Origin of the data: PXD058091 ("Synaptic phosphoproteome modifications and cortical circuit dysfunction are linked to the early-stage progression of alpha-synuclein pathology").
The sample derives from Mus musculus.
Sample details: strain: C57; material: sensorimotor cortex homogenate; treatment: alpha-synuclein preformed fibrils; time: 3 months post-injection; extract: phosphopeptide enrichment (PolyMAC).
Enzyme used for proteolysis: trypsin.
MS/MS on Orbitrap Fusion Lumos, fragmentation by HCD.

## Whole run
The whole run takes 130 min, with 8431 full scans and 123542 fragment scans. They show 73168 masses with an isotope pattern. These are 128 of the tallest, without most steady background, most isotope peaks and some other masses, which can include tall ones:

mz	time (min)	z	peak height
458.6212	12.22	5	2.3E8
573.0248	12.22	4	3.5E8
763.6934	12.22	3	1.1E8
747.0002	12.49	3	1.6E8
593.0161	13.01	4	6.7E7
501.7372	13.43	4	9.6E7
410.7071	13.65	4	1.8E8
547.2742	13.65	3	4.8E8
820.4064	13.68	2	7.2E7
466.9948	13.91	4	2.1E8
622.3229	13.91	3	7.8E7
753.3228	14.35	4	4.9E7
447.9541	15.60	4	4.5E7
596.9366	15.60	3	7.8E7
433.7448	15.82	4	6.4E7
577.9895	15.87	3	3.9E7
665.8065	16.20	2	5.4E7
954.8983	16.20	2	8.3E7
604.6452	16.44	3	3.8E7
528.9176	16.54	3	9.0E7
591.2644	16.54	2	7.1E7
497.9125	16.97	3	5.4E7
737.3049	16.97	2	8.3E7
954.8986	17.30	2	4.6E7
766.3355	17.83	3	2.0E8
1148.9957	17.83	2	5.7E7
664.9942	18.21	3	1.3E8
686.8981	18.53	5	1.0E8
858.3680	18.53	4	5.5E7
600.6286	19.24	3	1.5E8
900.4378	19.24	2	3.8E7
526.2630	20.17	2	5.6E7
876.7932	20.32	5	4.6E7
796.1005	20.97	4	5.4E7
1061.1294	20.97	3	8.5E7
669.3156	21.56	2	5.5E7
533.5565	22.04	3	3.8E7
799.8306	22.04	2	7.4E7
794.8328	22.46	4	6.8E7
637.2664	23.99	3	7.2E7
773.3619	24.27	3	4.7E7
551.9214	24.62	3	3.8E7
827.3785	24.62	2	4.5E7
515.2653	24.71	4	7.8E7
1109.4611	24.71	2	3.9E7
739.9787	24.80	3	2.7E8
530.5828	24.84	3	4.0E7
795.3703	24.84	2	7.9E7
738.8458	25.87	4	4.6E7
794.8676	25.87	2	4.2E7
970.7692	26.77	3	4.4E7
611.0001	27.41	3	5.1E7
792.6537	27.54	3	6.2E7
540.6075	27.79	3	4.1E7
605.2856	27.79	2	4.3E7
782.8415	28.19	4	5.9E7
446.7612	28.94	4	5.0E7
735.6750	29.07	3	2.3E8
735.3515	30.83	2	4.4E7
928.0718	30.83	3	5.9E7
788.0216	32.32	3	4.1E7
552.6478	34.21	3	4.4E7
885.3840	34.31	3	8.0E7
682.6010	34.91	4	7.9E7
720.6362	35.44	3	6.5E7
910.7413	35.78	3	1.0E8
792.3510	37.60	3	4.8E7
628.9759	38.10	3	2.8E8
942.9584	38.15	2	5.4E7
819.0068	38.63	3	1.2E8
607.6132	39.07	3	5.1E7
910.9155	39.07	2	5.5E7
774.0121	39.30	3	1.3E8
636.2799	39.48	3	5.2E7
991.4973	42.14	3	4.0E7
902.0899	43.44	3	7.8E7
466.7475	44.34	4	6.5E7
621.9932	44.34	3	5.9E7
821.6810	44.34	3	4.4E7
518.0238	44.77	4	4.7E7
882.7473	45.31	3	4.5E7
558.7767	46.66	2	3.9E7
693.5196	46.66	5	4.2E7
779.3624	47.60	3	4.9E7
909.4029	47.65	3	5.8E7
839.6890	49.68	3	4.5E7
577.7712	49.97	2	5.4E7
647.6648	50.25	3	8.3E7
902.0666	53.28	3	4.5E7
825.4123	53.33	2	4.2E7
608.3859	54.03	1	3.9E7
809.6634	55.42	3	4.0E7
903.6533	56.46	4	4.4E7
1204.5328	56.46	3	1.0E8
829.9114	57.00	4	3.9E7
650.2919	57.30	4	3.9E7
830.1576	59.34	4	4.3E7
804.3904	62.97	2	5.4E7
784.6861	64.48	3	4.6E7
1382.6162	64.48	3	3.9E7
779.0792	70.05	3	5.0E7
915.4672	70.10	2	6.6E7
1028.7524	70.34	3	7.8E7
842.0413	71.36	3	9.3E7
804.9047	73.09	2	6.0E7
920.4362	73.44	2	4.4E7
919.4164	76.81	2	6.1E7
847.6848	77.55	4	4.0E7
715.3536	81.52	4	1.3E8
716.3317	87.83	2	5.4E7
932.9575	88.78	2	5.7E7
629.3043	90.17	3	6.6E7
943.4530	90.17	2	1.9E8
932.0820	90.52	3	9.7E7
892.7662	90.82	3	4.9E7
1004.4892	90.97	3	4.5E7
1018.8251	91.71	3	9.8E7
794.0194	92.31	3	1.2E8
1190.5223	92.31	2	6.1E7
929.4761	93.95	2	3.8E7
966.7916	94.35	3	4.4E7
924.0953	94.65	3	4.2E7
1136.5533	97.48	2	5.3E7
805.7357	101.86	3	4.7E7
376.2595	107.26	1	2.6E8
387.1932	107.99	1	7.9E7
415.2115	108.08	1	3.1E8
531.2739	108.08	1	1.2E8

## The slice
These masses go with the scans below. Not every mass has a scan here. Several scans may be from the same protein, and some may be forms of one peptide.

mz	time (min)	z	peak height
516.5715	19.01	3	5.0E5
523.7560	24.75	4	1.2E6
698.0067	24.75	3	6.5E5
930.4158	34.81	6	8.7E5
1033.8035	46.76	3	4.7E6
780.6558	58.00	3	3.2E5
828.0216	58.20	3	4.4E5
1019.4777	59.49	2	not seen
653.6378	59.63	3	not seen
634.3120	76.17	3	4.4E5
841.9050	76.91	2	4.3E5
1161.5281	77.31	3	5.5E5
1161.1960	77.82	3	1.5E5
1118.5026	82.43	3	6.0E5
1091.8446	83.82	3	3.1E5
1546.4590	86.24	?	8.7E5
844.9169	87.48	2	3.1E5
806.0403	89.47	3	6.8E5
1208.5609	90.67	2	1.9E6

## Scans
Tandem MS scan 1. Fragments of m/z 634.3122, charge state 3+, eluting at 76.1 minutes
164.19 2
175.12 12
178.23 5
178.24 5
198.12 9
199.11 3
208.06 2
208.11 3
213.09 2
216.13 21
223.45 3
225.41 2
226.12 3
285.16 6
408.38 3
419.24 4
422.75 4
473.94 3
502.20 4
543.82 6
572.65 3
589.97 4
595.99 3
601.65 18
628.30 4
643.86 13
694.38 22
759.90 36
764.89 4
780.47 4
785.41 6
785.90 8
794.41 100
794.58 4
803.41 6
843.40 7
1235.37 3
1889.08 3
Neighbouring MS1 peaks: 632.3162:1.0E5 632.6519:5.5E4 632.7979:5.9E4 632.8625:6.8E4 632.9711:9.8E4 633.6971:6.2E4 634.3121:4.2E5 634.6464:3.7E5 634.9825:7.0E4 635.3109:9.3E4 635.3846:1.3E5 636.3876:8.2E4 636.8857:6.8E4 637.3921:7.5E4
Fragment annotation:
* 175.12 = y1 +R
* 422.75 = y7++
* 543.82 = y9++ +LE
* 643.86 = y11++ +AE
* 694.38 = y12++ +T
* 759.90 = y13++ +M
* 843.40 = y14++ +S[Phospho]
* 216.13 = b2 +SK
* 794.41 = y14-H3PO4++
* 198.12 = b2-H2O
* 199.11 = b2-NH3
* 285.16 = b3-H3PO4
* 601.65 = p-H3PO4+++
* 628.30 = p-H2O+++
Proposed peptides:
- SKS[Phospho]MTAELEELASIRR (90%)
From: SH3 and multiple ankyrin repeat domains protein 3 (Shank3, Q4ACU6)

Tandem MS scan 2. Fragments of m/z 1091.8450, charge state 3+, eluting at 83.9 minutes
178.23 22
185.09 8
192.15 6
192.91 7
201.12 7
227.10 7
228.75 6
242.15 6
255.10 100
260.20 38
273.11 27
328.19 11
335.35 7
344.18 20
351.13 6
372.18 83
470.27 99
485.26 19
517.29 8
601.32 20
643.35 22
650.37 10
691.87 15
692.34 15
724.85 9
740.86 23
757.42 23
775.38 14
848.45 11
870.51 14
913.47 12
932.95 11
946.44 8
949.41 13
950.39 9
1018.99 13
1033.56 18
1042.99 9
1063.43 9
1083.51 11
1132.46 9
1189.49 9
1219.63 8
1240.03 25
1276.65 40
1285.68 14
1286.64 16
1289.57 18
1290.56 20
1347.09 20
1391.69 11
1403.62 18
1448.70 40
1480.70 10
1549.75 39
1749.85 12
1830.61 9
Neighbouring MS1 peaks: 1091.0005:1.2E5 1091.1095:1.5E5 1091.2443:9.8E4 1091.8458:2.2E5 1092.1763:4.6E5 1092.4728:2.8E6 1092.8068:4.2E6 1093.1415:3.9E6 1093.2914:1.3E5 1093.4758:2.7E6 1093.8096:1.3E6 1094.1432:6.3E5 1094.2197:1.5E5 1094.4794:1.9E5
Fragment annotation:
* 470.27 = y4
* 946.44 = y8
* 692.34 = y13++
* 1480.70 = y14 +P
* 740.86 = y14++
* 185.09 = b2 +SP
* 949.41 = b10
* 1063.43 = b12 +GG
* 650.37 = y6-H3PO4
* 848.45 = y8-H3PO4
* 1285.68 = y13-H3PO4
* 643.35 = y13-H3PO4++
* 691.87 = y14-H3PO4++
* 1549.75 = y15-H2O
* 775.38 = y15-H2O++
* 1132.46 = b13-H2O
Proposed peptides:
- SPGAFDMSGVGGSLAESVGSPPPAATPTPT[Phospho]PPTR (50%)
- SPGAFDMSGVGGSLAESVGSPPPAATPT[Phospho]PTPPTR (35%)
Positional isomers that this scan does not fully resolve.
From: Epsin-1 (Epn1, Q80VP1)

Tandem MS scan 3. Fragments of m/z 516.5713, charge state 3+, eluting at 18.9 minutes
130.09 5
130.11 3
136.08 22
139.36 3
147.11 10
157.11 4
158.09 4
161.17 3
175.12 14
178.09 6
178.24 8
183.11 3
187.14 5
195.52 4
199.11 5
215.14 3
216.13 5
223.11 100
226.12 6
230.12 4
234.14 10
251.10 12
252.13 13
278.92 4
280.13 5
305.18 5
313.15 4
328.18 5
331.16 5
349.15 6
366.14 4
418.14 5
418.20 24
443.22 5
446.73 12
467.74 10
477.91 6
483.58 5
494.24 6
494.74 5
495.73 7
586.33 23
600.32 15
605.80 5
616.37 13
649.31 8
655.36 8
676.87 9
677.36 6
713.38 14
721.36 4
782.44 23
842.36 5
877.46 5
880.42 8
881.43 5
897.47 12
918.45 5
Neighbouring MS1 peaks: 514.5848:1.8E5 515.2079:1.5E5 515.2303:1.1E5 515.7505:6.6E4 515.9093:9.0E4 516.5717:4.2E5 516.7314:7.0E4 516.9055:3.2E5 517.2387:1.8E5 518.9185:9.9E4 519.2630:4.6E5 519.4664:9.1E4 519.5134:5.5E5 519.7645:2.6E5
Fragment annotation:
* 147.11 = y1 +K
* 234.14 = y2 +S
* 305.18 = y3 +A
* 616.37 = y6 +PTL
* 880.42 = y8 +PS[Phospho]
* 649.31 = y12++
* 251.10 = b2 +SY
* 130.09 = y1-NH3
* 216.13 = y2-H2O
* 782.44 = y8-H3PO4
* 897.47 = y9-H3PO4
* 600.32 = y12-H3PO4++
* 223.11 = a2
* 187.14 = int(TL-CO)
* 199.11 = int(PT)
* 215.14 = int(TL)
* 331.16 = int(SKD)
* 418.20 = int(SSKD)
* 136.08 = immonium Y
Proposed peptides:
- SYSSKDPS[Phospho]PTLASK (99%)
From: Signal-induced proliferation-associated 1-like protein 1 (Sipa1l1, Q8C0T5)

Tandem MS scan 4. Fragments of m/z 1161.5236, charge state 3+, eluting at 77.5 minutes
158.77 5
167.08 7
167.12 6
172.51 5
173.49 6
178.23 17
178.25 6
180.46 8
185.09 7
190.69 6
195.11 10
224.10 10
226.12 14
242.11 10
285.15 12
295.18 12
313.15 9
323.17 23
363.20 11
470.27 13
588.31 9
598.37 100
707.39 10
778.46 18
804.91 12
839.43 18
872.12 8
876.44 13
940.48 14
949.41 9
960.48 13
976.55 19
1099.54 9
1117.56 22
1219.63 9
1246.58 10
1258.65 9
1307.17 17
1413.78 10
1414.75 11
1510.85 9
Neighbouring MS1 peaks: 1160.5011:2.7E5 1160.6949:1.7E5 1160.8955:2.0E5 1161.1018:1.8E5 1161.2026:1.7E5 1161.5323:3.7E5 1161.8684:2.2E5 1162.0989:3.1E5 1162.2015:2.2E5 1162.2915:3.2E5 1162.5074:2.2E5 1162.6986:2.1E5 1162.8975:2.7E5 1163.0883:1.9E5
Fragment annotation:
* 598.37 = y5
* 876.44 = y7 +PT[Phospho]
* 804.91 = y15++
* 185.09 = b2 +SP
* 242.11 = b3 +G
* 313.15 = b4 +A
* 949.41 = b10
* 778.46 = y7-H3PO4
* 976.55 = y9-H3PO4
* 1413.78 = y14-H3PO4
* 707.39 = y14-H3PO4++
* 839.43 = y16-H3PO4++
* 1117.56 = y22-H3PO4++
* 167.08 = b2-H2O
* 224.10 = b3-H2O
* 285.15 = a4
* 167.12 = int(PP-CO)
* 195.11 = int(PP)
* 226.12 = int(PGA)
* 363.20 = int(PPPA)
Proposed peptides:
- SPGAFDMSGVGGSLAESVGS[Phospho]PPPAATPTPT[Phospho]PPTRK with an M+1 precursor (75%)
- SPGAFDMSGVGGSLAES[Phospho]VGSPPPAATPTPT[Phospho]PPTRK with an M+1 precursor (5%)
Positional isomers that this scan does not fully resolve.
From: Epsin-1 (Epn1, Q80VP1)

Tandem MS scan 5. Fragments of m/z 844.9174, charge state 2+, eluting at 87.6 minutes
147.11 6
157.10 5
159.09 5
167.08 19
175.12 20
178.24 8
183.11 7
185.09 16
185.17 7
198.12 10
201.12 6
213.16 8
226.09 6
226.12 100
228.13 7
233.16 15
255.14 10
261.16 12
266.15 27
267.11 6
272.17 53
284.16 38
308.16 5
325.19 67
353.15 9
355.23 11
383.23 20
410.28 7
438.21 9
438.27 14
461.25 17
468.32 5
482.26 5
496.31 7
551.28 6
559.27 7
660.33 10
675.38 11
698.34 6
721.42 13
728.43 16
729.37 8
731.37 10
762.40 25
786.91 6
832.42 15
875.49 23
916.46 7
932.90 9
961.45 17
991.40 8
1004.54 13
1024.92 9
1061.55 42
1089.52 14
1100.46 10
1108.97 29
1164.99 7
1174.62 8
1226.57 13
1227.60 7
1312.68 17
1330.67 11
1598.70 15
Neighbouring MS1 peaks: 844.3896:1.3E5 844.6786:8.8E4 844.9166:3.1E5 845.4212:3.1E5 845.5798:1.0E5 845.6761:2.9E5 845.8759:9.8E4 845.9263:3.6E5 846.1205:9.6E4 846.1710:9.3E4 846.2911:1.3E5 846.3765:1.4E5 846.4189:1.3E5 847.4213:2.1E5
Fragment annotation:
* 175.12 = y1 +R
* 461.25 = y4 +SAQ
* 675.38 = y6 +TI
* 762.40 = y7 +S
* 875.49 = y8 +L
* 1004.54 = y9 +E
* 1061.55 = y10 +G
* 1174.62 = y11 +L
* 261.16 = b2 +LF
* 1330.67 = y13-H3PO4
* 233.16 = a2
Proposed peptides:
- LFS[Phospho]SLGELSTISAQR (60%)
- LFSS[Phospho]LGELSTISAQR (40%)
Positional isomers that this scan does not fully resolve.
From: SH3 and multiple ankyrin repeat domains protein 3 (Shank3, Q4ACU6)

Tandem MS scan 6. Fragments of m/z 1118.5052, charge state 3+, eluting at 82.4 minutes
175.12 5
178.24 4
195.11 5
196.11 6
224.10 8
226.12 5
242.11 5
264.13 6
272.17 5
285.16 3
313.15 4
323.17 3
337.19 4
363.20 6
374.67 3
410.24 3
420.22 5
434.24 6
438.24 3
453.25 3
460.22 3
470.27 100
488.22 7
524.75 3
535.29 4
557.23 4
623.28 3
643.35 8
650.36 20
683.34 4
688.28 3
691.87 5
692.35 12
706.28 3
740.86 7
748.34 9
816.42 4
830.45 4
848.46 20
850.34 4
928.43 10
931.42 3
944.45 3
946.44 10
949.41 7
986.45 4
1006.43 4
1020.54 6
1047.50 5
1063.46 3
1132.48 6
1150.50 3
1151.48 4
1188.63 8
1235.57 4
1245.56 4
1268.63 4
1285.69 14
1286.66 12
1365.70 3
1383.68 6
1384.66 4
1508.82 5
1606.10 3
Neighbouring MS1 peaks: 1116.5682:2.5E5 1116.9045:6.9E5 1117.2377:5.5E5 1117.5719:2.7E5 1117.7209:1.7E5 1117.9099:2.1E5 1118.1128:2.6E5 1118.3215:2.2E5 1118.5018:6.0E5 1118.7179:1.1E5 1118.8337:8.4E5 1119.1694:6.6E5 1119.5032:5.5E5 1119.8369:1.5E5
Fragment annotation:
* 175.12 = y1 +R
* 470.27 = y4 +PPT
* 748.34 = y6 +PT[Phospho]
* 374.67 = y6++
* 946.44 = y8 +PT
* 1047.50 = y9 +T
* 1383.68 = y13
* 692.35 = y13++
* 740.86 = y14++ +P
* 242.11 = b3 +SPG
* 313.15 = b4 +A
* 460.22 = b5 +F
* 706.28 = b7 +DM
* 850.34 = b9 +SG
* 949.41 = b10 +V
* 1006.43 = b11 +G
* 1063.46 = b12 +G
* 1150.50 = b13 +S
* 453.25 = y4-NH3
* 650.36 = y6-H3PO4
* 848.46 = y8-H3PO4
* 928.43 = y8-H2O
* 1020.54 = y10-H3PO4
* 1188.63 = y12-H3PO4
* 1285.69 = y13-H3PO4
* 643.35 = y13-H3PO4++
* 683.34 = y13-H2O++
* 691.87 = y14-H3PO4++
* 224.10 = b3-H2O
* 557.23 = b6-H2O
* 688.28 = b7-H2O
* 1132.48 = b13-H2O
* 1245.56 = b14-H2O
* 285.16 = a4
* 195.11 = int(PP)
* 226.12 = int(PGA)
* 337.19 = int(PPAA)
* 363.20 = int(PPPA)
* 434.24 = int(PPPAA)
* 488.22 = int(PGAFD)
* 535.29 = int(PPPAAT)
Proposed peptides:
- SPGAFDMSGVGGSLAESVGS[Phospho]PPPAATPTPT[Phospho]PPTR (40%)
- SPGAFDMSGVGGSLAES[Phospho]VGSPPPAATPTPT[Phospho]PPTR (30%)
- SPGAFDMSGVGGS[Phospho]LAESVGSPPPAATPTPT[Phospho]PPTR (15%)
Positional isomers that this scan does not fully resolve.
From: Epsin-1 (Epn1, Q80VP1)

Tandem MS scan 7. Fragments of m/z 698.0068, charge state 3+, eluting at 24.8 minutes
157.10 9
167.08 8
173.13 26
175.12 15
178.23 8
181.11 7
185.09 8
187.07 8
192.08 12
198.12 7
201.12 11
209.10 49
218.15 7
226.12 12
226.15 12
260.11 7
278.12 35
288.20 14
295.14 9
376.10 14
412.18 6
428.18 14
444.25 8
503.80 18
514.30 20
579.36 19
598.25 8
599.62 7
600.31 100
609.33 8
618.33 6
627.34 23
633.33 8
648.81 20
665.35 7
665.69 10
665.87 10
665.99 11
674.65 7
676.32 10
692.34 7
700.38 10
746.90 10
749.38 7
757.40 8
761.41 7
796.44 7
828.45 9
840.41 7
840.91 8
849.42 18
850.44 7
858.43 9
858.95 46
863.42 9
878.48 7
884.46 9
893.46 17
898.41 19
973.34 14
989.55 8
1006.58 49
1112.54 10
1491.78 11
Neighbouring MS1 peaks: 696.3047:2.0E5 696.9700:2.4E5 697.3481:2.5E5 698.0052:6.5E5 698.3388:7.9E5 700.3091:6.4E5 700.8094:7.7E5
Fragment annotation:
* 796.44 = y7
* 1006.58 = y9 +PL
* 503.80 = y9++
* 1491.78 = y14
* 858.95 = y16++ +PQ
* 209.10 = b2 +AH
* 376.10 = b3 +S[Phospho]
* 973.34 = b9
* 989.55 = y9-NH3
* 850.44 = y16-NH3++
* 893.46 = y17-H3PO4++
* 278.12 = b3-H3PO4
* 181.11 = a2
* 665.35 = p-H3PO4+++
* 412.18 = int(PQGE)
* 598.25 = int(PQGEGE)
* 665.69 = p-H3PO4+++ isotope
Proposed peptides:
- AHS[Phospho]PQGEGEIPLHRGEAVK (90%)
From: SH3 and multiple ankyrin repeat domains protein 3 (Shank3, Q4ACU6)

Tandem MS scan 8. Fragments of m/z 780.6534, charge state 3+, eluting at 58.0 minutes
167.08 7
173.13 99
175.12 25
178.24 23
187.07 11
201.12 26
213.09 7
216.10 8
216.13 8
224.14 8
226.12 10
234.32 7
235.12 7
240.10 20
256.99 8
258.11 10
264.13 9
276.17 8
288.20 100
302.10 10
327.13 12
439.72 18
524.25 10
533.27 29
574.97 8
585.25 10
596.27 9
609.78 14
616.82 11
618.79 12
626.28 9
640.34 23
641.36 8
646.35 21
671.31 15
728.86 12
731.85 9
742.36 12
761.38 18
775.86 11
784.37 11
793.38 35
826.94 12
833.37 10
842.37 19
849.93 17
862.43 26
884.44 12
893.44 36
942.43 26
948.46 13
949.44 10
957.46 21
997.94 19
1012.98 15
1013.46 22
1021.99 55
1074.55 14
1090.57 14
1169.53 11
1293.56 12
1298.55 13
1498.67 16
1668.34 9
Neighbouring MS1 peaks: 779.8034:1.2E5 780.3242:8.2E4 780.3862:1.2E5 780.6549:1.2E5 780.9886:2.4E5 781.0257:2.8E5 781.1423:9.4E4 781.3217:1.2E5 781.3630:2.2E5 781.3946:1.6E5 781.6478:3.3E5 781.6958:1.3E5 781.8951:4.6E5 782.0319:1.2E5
Fragment annotation:
* 175.12 = y1 +R
* 276.17 = y2 +T
* 533.27 = y4 +QE
* 646.35 = y5 +I
* 761.38 = y6 +D
* 201.12 = b2 +SL
* 524.25 = b5 +HGE
* 671.31 = b6 +F
* 173.13 = a2
Proposed peptides:
- SLHGEFSAS[Phospho]DSS[Phospho]LTDIQETR (20%)
- SLHGEFSASDS[Phospho]S[Phospho]LTDIQETR (15%)
- SLHGEFSAS[Phospho]DS[Phospho]SLTDIQETR (15%)
- SLHGEFS[Phospho]ASDSS[Phospho]LTDIQETR (15%)
Positional isomers that this scan does not fully resolve.
From: Signal-induced proliferation-associated 1-like protein 1 (Sipa1l1, Q8C0T5), if the peptide is right

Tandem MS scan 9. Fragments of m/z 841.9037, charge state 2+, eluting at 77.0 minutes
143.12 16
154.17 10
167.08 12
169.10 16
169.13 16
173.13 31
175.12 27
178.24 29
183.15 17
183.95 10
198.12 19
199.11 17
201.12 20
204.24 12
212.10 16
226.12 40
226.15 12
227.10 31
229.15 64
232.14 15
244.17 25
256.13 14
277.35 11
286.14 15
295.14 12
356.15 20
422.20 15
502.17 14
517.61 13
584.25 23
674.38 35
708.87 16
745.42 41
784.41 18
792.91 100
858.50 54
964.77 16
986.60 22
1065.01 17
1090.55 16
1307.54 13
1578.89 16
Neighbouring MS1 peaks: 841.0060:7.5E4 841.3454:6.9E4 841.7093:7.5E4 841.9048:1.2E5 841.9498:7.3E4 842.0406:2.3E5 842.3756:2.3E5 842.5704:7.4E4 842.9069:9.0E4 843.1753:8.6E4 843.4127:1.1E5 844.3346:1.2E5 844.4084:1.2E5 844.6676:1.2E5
Fragment annotation:
* 175.12 = y1 +R
* 232.14 = y2 +G
* 674.38 = y6
* 745.42 = y7 +A
* 858.50 = y8 +L
* 986.60 = y9 +K
* 708.87 = y13++
* 169.10 = b2-H3PO4
* 226.12 = b3-H3PO4
* 792.91 = p-H3PO4++
* 286.14 = int(VGE)
Proposed peptides:
- S[Phospho]VGEDEKLASLLEGR (99%)
From: SH3 and multiple ankyrin repeat domains protein 3 (Shank3, Q4ACU6)

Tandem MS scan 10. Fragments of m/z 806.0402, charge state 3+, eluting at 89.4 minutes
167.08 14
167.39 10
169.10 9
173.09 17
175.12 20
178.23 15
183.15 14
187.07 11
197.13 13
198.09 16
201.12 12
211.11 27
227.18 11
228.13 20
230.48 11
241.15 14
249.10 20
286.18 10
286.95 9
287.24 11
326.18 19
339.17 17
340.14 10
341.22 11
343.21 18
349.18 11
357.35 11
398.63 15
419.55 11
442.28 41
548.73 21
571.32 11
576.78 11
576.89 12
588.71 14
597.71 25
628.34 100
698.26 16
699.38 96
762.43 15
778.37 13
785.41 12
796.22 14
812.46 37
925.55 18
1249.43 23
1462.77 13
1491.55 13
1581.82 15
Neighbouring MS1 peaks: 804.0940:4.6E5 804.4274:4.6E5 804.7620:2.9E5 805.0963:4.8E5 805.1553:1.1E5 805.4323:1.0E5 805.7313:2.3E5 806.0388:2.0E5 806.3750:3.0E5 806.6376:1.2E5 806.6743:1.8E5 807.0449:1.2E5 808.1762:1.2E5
Fragment annotation:
* 175.12 = y1 +R
* 343.21 = y3 +PA
* 442.28 = y4 +V
* 699.38 = y7 +AGE
* 812.46 = y8 +L
* 925.55 = y9 +L
* 173.09 = b2 +TA
* 286.18 = b3 +L
* 628.34 = b7
* 1249.43 = b12
* 1491.55 = b14 +LE
* 326.18 = y3-NH3
* 169.10 = int(PA)
* 187.07 = int(GE)
* 197.13 = int(VP)
* 227.18 = int(LL)
Proposed peptides:
- TALPTSGS[Phospho]S[Phospho]TGELELLAGEVPAR (20%)
- TALPTS[Phospho]GSS[Phospho]TGELELLAGEVPAR (15%)
- TALPT[Phospho]SGSS[Phospho]TGELELLAGEVPAR (10%)
- TALPTS[Phospho]GS[Phospho]STGELELLAGEVPAR (10%)
Positional isomers that this scan does not fully resolve.
From: Epsin-1 (Epn1, Q80VP1), if the peptide is right

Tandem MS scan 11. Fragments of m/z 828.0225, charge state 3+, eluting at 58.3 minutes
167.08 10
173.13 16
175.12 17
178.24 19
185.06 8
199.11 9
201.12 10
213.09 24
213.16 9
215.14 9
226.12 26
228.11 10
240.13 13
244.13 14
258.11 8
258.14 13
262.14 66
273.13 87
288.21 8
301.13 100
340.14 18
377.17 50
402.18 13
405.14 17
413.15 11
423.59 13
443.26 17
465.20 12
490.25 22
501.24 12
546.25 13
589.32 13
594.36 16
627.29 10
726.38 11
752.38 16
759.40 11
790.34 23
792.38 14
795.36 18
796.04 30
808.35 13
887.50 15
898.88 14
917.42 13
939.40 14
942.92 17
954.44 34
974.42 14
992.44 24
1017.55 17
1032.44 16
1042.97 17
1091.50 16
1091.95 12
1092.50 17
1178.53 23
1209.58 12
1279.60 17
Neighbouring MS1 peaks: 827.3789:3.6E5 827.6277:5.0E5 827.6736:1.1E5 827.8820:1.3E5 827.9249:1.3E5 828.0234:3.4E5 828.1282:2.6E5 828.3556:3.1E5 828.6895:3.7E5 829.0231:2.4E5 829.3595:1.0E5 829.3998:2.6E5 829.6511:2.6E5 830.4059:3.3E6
Fragment annotation:
* 262.14 = y2 +DK
* 377.17 = y3 +D
* 490.25 = y4 +I
* 589.32 = y5 +V
* 752.38 = y6 +Y
* 954.44 = y8 +SD
* 1091.50 = y9 +H
* 546.25 = y9++
* 1178.53 = y10 +S
* 301.13 = b2 +HY
* 402.18 = b3 +T
* 501.24 = b4 +V
* 808.35 = b7 +GSY
* 244.13 = y2-H2O
* 1032.44 = y18-NH3++
* 627.29 = b6-H2O
* 790.34 = b7-H2O
* 273.13 = a2
* 795.36 = p-H3PO4+++
* 173.13 = int(TV-CO)
* 201.12 = int(TV)
* 215.14 = int(LT)
* 240.13 = int(TVG-H2O)
* 258.14 = int(TVG)
* 1092.50 = y9 isotope
Proposed peptides:
- HYTVGSYDS[Phospho]LTSHSDYVIDDK (50%)
- HYTVGS[Phospho]YDSLTSHSDYVIDDK (45%)
Positional isomers that this scan does not fully resolve.
From: SH3 and multiple ankyrin repeat domains protein 3 (Shank3, Q4ACU6)

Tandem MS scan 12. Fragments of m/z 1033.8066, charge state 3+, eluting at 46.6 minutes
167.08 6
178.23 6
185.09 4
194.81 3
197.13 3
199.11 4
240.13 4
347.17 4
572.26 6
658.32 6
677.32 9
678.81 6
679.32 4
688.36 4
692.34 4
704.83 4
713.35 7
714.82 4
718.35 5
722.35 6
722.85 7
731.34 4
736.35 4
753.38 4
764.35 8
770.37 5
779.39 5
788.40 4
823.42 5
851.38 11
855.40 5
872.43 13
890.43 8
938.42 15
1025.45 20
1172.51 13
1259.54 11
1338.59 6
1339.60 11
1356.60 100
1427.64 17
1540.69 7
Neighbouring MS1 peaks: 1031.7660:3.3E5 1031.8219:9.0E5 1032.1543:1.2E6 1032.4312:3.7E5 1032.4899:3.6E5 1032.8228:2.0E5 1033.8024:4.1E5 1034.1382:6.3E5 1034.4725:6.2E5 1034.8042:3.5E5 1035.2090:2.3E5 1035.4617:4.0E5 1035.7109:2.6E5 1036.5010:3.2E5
Fragment annotation:
* 677.32 = y7
* 764.35 = y8 +S
* 851.38 = y9 +S
* 938.42 = y10 +S
* 1025.45 = y11 +S
* 1172.51 = y12 +F
* 1259.54 = y13 +S
* 1356.60 = y14 +P
* 678.81 = y14++
* 1427.64 = y15 +A
* 1338.59 = y14-H2O
* 1339.60 = y14-NH3
* 753.38 = b7-H3PO4
* 890.43 = b8-H3PO4
* 823.42 = b16-H3PO4++
* 167.08 = int(SP-H2O)
* 185.09 = int(SP)
* 572.26 = int(PTASSQ)
Proposed peptides:
- S[Phospho]SPKEELHPTASSQLAPSFSSSSSSSSGPR (45%)
- SS[Phospho]PKEELHPTASSQLAPSFSSSSSSSSGPR (40%)
Positional isomers that this scan does not fully resolve.
From: Signal-induced proliferation-associated 1-like protein 1 (Sipa1l1, Q8C0T5)

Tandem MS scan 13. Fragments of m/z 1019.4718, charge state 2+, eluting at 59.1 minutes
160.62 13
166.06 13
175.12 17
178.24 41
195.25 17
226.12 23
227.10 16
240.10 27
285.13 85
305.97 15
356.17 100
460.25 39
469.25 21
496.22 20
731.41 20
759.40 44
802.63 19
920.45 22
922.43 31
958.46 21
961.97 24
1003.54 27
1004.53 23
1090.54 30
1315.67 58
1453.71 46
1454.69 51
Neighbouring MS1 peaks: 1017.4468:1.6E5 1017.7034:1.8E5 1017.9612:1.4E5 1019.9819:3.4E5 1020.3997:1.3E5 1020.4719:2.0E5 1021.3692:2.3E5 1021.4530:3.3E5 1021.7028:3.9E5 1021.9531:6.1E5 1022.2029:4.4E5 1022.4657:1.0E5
Fragment annotation:
* 175.12 = y1 +R
* 460.25 = y4 +PTS
* 759.40 = y7 +PTT
* 1090.54 = y10 +SPF
* 1315.67 = y12 +PQ
* 285.13 = b2 +FH
* 356.17 = b3 +A
* 469.25 = b4 +L
* 226.12 = int(PQ)
Proposed peptides:
- FHALSS[Phospho]PQSPFPTTPTSR (70%)
- FHALS[Phospho]SPQSPFPTTPTSR (20%)
Positional isomers that this scan does not fully resolve.
From: Signal-induced proliferation-associated 1-like protein 1 (Sipa1l1, Q8C0T5)

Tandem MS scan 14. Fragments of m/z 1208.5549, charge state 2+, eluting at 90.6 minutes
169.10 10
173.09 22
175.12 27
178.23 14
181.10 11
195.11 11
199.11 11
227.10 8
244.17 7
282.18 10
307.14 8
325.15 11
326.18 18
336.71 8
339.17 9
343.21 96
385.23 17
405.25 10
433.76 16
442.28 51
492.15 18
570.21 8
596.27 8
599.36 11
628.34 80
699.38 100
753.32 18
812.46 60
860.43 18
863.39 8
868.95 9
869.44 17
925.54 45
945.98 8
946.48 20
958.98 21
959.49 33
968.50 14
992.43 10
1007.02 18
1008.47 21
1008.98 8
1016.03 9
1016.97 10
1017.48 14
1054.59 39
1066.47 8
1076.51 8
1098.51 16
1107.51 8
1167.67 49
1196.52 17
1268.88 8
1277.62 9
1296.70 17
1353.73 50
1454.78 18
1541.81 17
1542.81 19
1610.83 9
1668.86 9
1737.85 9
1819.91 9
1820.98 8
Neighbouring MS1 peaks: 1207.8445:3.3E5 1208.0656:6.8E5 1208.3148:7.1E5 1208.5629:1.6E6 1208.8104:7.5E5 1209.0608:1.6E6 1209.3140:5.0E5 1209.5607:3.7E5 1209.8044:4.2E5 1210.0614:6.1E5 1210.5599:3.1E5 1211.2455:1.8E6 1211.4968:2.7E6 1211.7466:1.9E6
Fragment annotation:
* 175.12 = y1 +R
* 343.21 = y3 +PA
* 442.28 = y4 +V
* 628.34 = y6 +GE
* 699.38 = y7 +A
* 812.46 = y8 +L
* 925.54 = y9 +L
* 1054.59 = y10 +E
* 1167.67 = y11 +L
* 1296.70 = y12 +E
* 1353.73 = y13 +G
* 1454.78 = y14 +T
* 1541.81 = y15 +S
* 173.09 = b2 +TA
* 326.18 = y3-NH3
* 1610.83 = y16-H3PO4
* 1016.97 = y20-H3PO4++
* 169.10 = int(PA)
* 282.18 = int(ALP)
* 1017.48 = y20-H3PO4++ isotope
* 1542.81 = y15 isotope
Proposed peptides:
- TALPT[Phospho]SGS[Phospho]STGELELLAGEVPAR (40%)
- TALPTS[Phospho]GS[Phospho]STGELELLAGEVPAR (35%)
- TALPT[Phospho]S[Phospho]GSSTGELELLAGEVPAR (20%)
Positional isomers that this scan does not fully resolve.
From: Epsin-1 (Epn1, Q80VP1)

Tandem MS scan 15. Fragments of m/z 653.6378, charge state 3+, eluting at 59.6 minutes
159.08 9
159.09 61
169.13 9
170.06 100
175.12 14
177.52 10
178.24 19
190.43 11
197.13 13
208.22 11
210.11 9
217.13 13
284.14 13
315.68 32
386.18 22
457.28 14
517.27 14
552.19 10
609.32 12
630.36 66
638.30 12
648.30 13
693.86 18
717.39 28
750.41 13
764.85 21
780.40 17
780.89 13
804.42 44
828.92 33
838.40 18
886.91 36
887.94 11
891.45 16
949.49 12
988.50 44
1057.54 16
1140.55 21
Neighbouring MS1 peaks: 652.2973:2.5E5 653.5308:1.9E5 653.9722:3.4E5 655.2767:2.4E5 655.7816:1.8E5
Fragment annotation:
* 175.12 = y1 +R
* 630.36 = y6
* 315.68 = y6++
* 717.39 = y7 +S
* 804.42 = y8 +S
* 891.45 = y9 +S
* 988.50 = y10 +P
* 764.85 = y15++
* 886.91 = y17++ +PF
* 284.14 = b2 +WP
* 159.09 = immonium W
Proposed peptides:
- WPFSGKTS[Phospho]PSSSPASLSR (90%)
- WPFS[Phospho]GKTSPSSSPASLSR (5%)
Positional isomers that this scan does not fully resolve.
From: Choline-phosphate cytidylyltransferase A (Pcyt1a, P49586)

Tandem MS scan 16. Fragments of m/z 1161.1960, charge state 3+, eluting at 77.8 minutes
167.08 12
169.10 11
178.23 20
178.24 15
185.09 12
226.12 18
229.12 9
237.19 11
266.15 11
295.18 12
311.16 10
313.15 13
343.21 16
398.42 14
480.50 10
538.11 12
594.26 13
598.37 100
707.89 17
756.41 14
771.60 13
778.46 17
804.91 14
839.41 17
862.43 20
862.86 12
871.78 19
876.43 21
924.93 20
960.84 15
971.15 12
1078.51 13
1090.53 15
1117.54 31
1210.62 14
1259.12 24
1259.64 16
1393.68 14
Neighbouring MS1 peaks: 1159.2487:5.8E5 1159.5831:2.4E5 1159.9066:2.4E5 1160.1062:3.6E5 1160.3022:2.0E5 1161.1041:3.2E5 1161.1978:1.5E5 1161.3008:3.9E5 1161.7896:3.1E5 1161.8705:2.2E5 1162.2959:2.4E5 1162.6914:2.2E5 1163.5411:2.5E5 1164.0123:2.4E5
Fragment annotation:
* 598.37 = y5
* 876.43 = y7 +PT[Phospho]
* 804.91 = y15++
* 185.09 = b2 +SP
* 313.15 = b4 +GA
* 778.46 = y7-H3PO4
* 839.41 = y16-H3PO4++
* 167.08 = b2-H2O
* 226.12 = int(PGA)
* 266.15 = int(PPA)
Proposed peptides:
- SPGAFDMSGVGGSLAESVGS[Phospho]PPPAATPTPT[Phospho]PPTRK (30%)
- SPGAFDMS[Phospho]GVGGSLAESVGSPPPAATPTPT[Phospho]PPTRK (10%)
- SPGAFDMSGVGGSLAES[Phospho]VGSPPPAATPTPT[Phospho]PPTRK (5%)
- SPGAFDMSGVGGS[Phospho]LAESVGSPPPAATPTPT[Phospho]PPTRK (5%)
Positional isomers that this scan does not fully resolve.
From: Epsin-1 (Epn1, Q80VP1), if the peptide is right

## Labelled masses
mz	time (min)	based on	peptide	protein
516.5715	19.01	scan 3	SYSSKDPS[Phospho]PTLASK	Sipa1l1
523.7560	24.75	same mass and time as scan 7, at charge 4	AHS[Phospho]PQGEGEIPLHRGEAVK	Shank3
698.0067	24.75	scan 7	AHS[Phospho]PQGEGEIPLHRGEAVK	Shank3
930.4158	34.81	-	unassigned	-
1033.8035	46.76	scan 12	S[Phospho]SPKEELHPTASSQLAPSFSSSSSSSSGPR (site uncertain)	Sipa1l1
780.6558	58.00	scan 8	SLHGEFSAS[Phospho]DSS[Phospho]LTDIQETR (only a guess)	Sipa1l1, if the peptide is right
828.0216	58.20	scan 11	HYTVGSYDS[Phospho]LTSHSDYVIDDK (site uncertain)	Shank3
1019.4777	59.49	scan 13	FHALSS[Phospho]PQSPFPTTPTSR (site uncertain)	Sipa1l1
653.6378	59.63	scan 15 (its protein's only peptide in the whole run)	WPFSGKTS[Phospho]PSSSPASLSR (site uncertain)	Pcyt1a (rests on one peptide)
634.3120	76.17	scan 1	SKS[Phospho]MTAELEELASIRR	Shank3
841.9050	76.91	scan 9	S[Phospho]VGEDEKLASLLEGR	Shank3
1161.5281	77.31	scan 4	SPGAFDMSGVGGSLAESVGS[Phospho]PPPAATPTPT[Phospho]PPTRK with an M+1 precursor (site uncertain)	Epn1
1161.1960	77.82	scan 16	SPGAFDMSGVGGSLAESVGS[Phospho]PPPAATPTPT[Phospho]PPTRK (only a guess)	Epn1, if the peptide is right
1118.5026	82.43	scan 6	SPGAFDMSGVGGSLAESVGS[Phospho]PPPAATPTPT[Phospho]PPTR (site uncertain)	Epn1
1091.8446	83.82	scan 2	SPGAFDMSGVGGSLAESVGSPPPAATPTPT[Phospho]PPTR (site uncertain)	Epn1
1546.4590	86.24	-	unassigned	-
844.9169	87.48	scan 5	LFS[Phospho]SLGELSTISAQR (site uncertain)	Shank3
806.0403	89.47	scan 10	TALPTSGS[Phospho]S[Phospho]TGELELLAGEVPAR (only a guess)	Epn1, if the peptide is right
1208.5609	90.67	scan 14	TALPT[Phospho]SGS[Phospho]STGELELLAGEVPAR (site uncertain)	Epn1

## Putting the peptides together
- Scans 1, 5, 7, 9 and 11: 5 peptides of SH3 and multiple ankyrin repeat domains protein 3 (Shank3, Q4ACU6). These scans cover residues 480-498, 549-569, 692-707, 781-795 and 1536-1550 of its 1730 residues.
- Scans 2, 4, 6 and 14: 3 peptides of Epsin-1 (Epn1, Q80VP1). These scans cover residues 411-468 of its 575 residues. Scans 10 and 16 may belong here too.
- Scans 3, 12 and 13: 3 peptides of Signal-induced proliferation-associated 1-like protein 1 (Sipa1l1, Q8C0T5). These scans cover residues 1421-1450, 1539-1556 and 1705-1718 of its 1782 residues. Scan 8 may belong here too.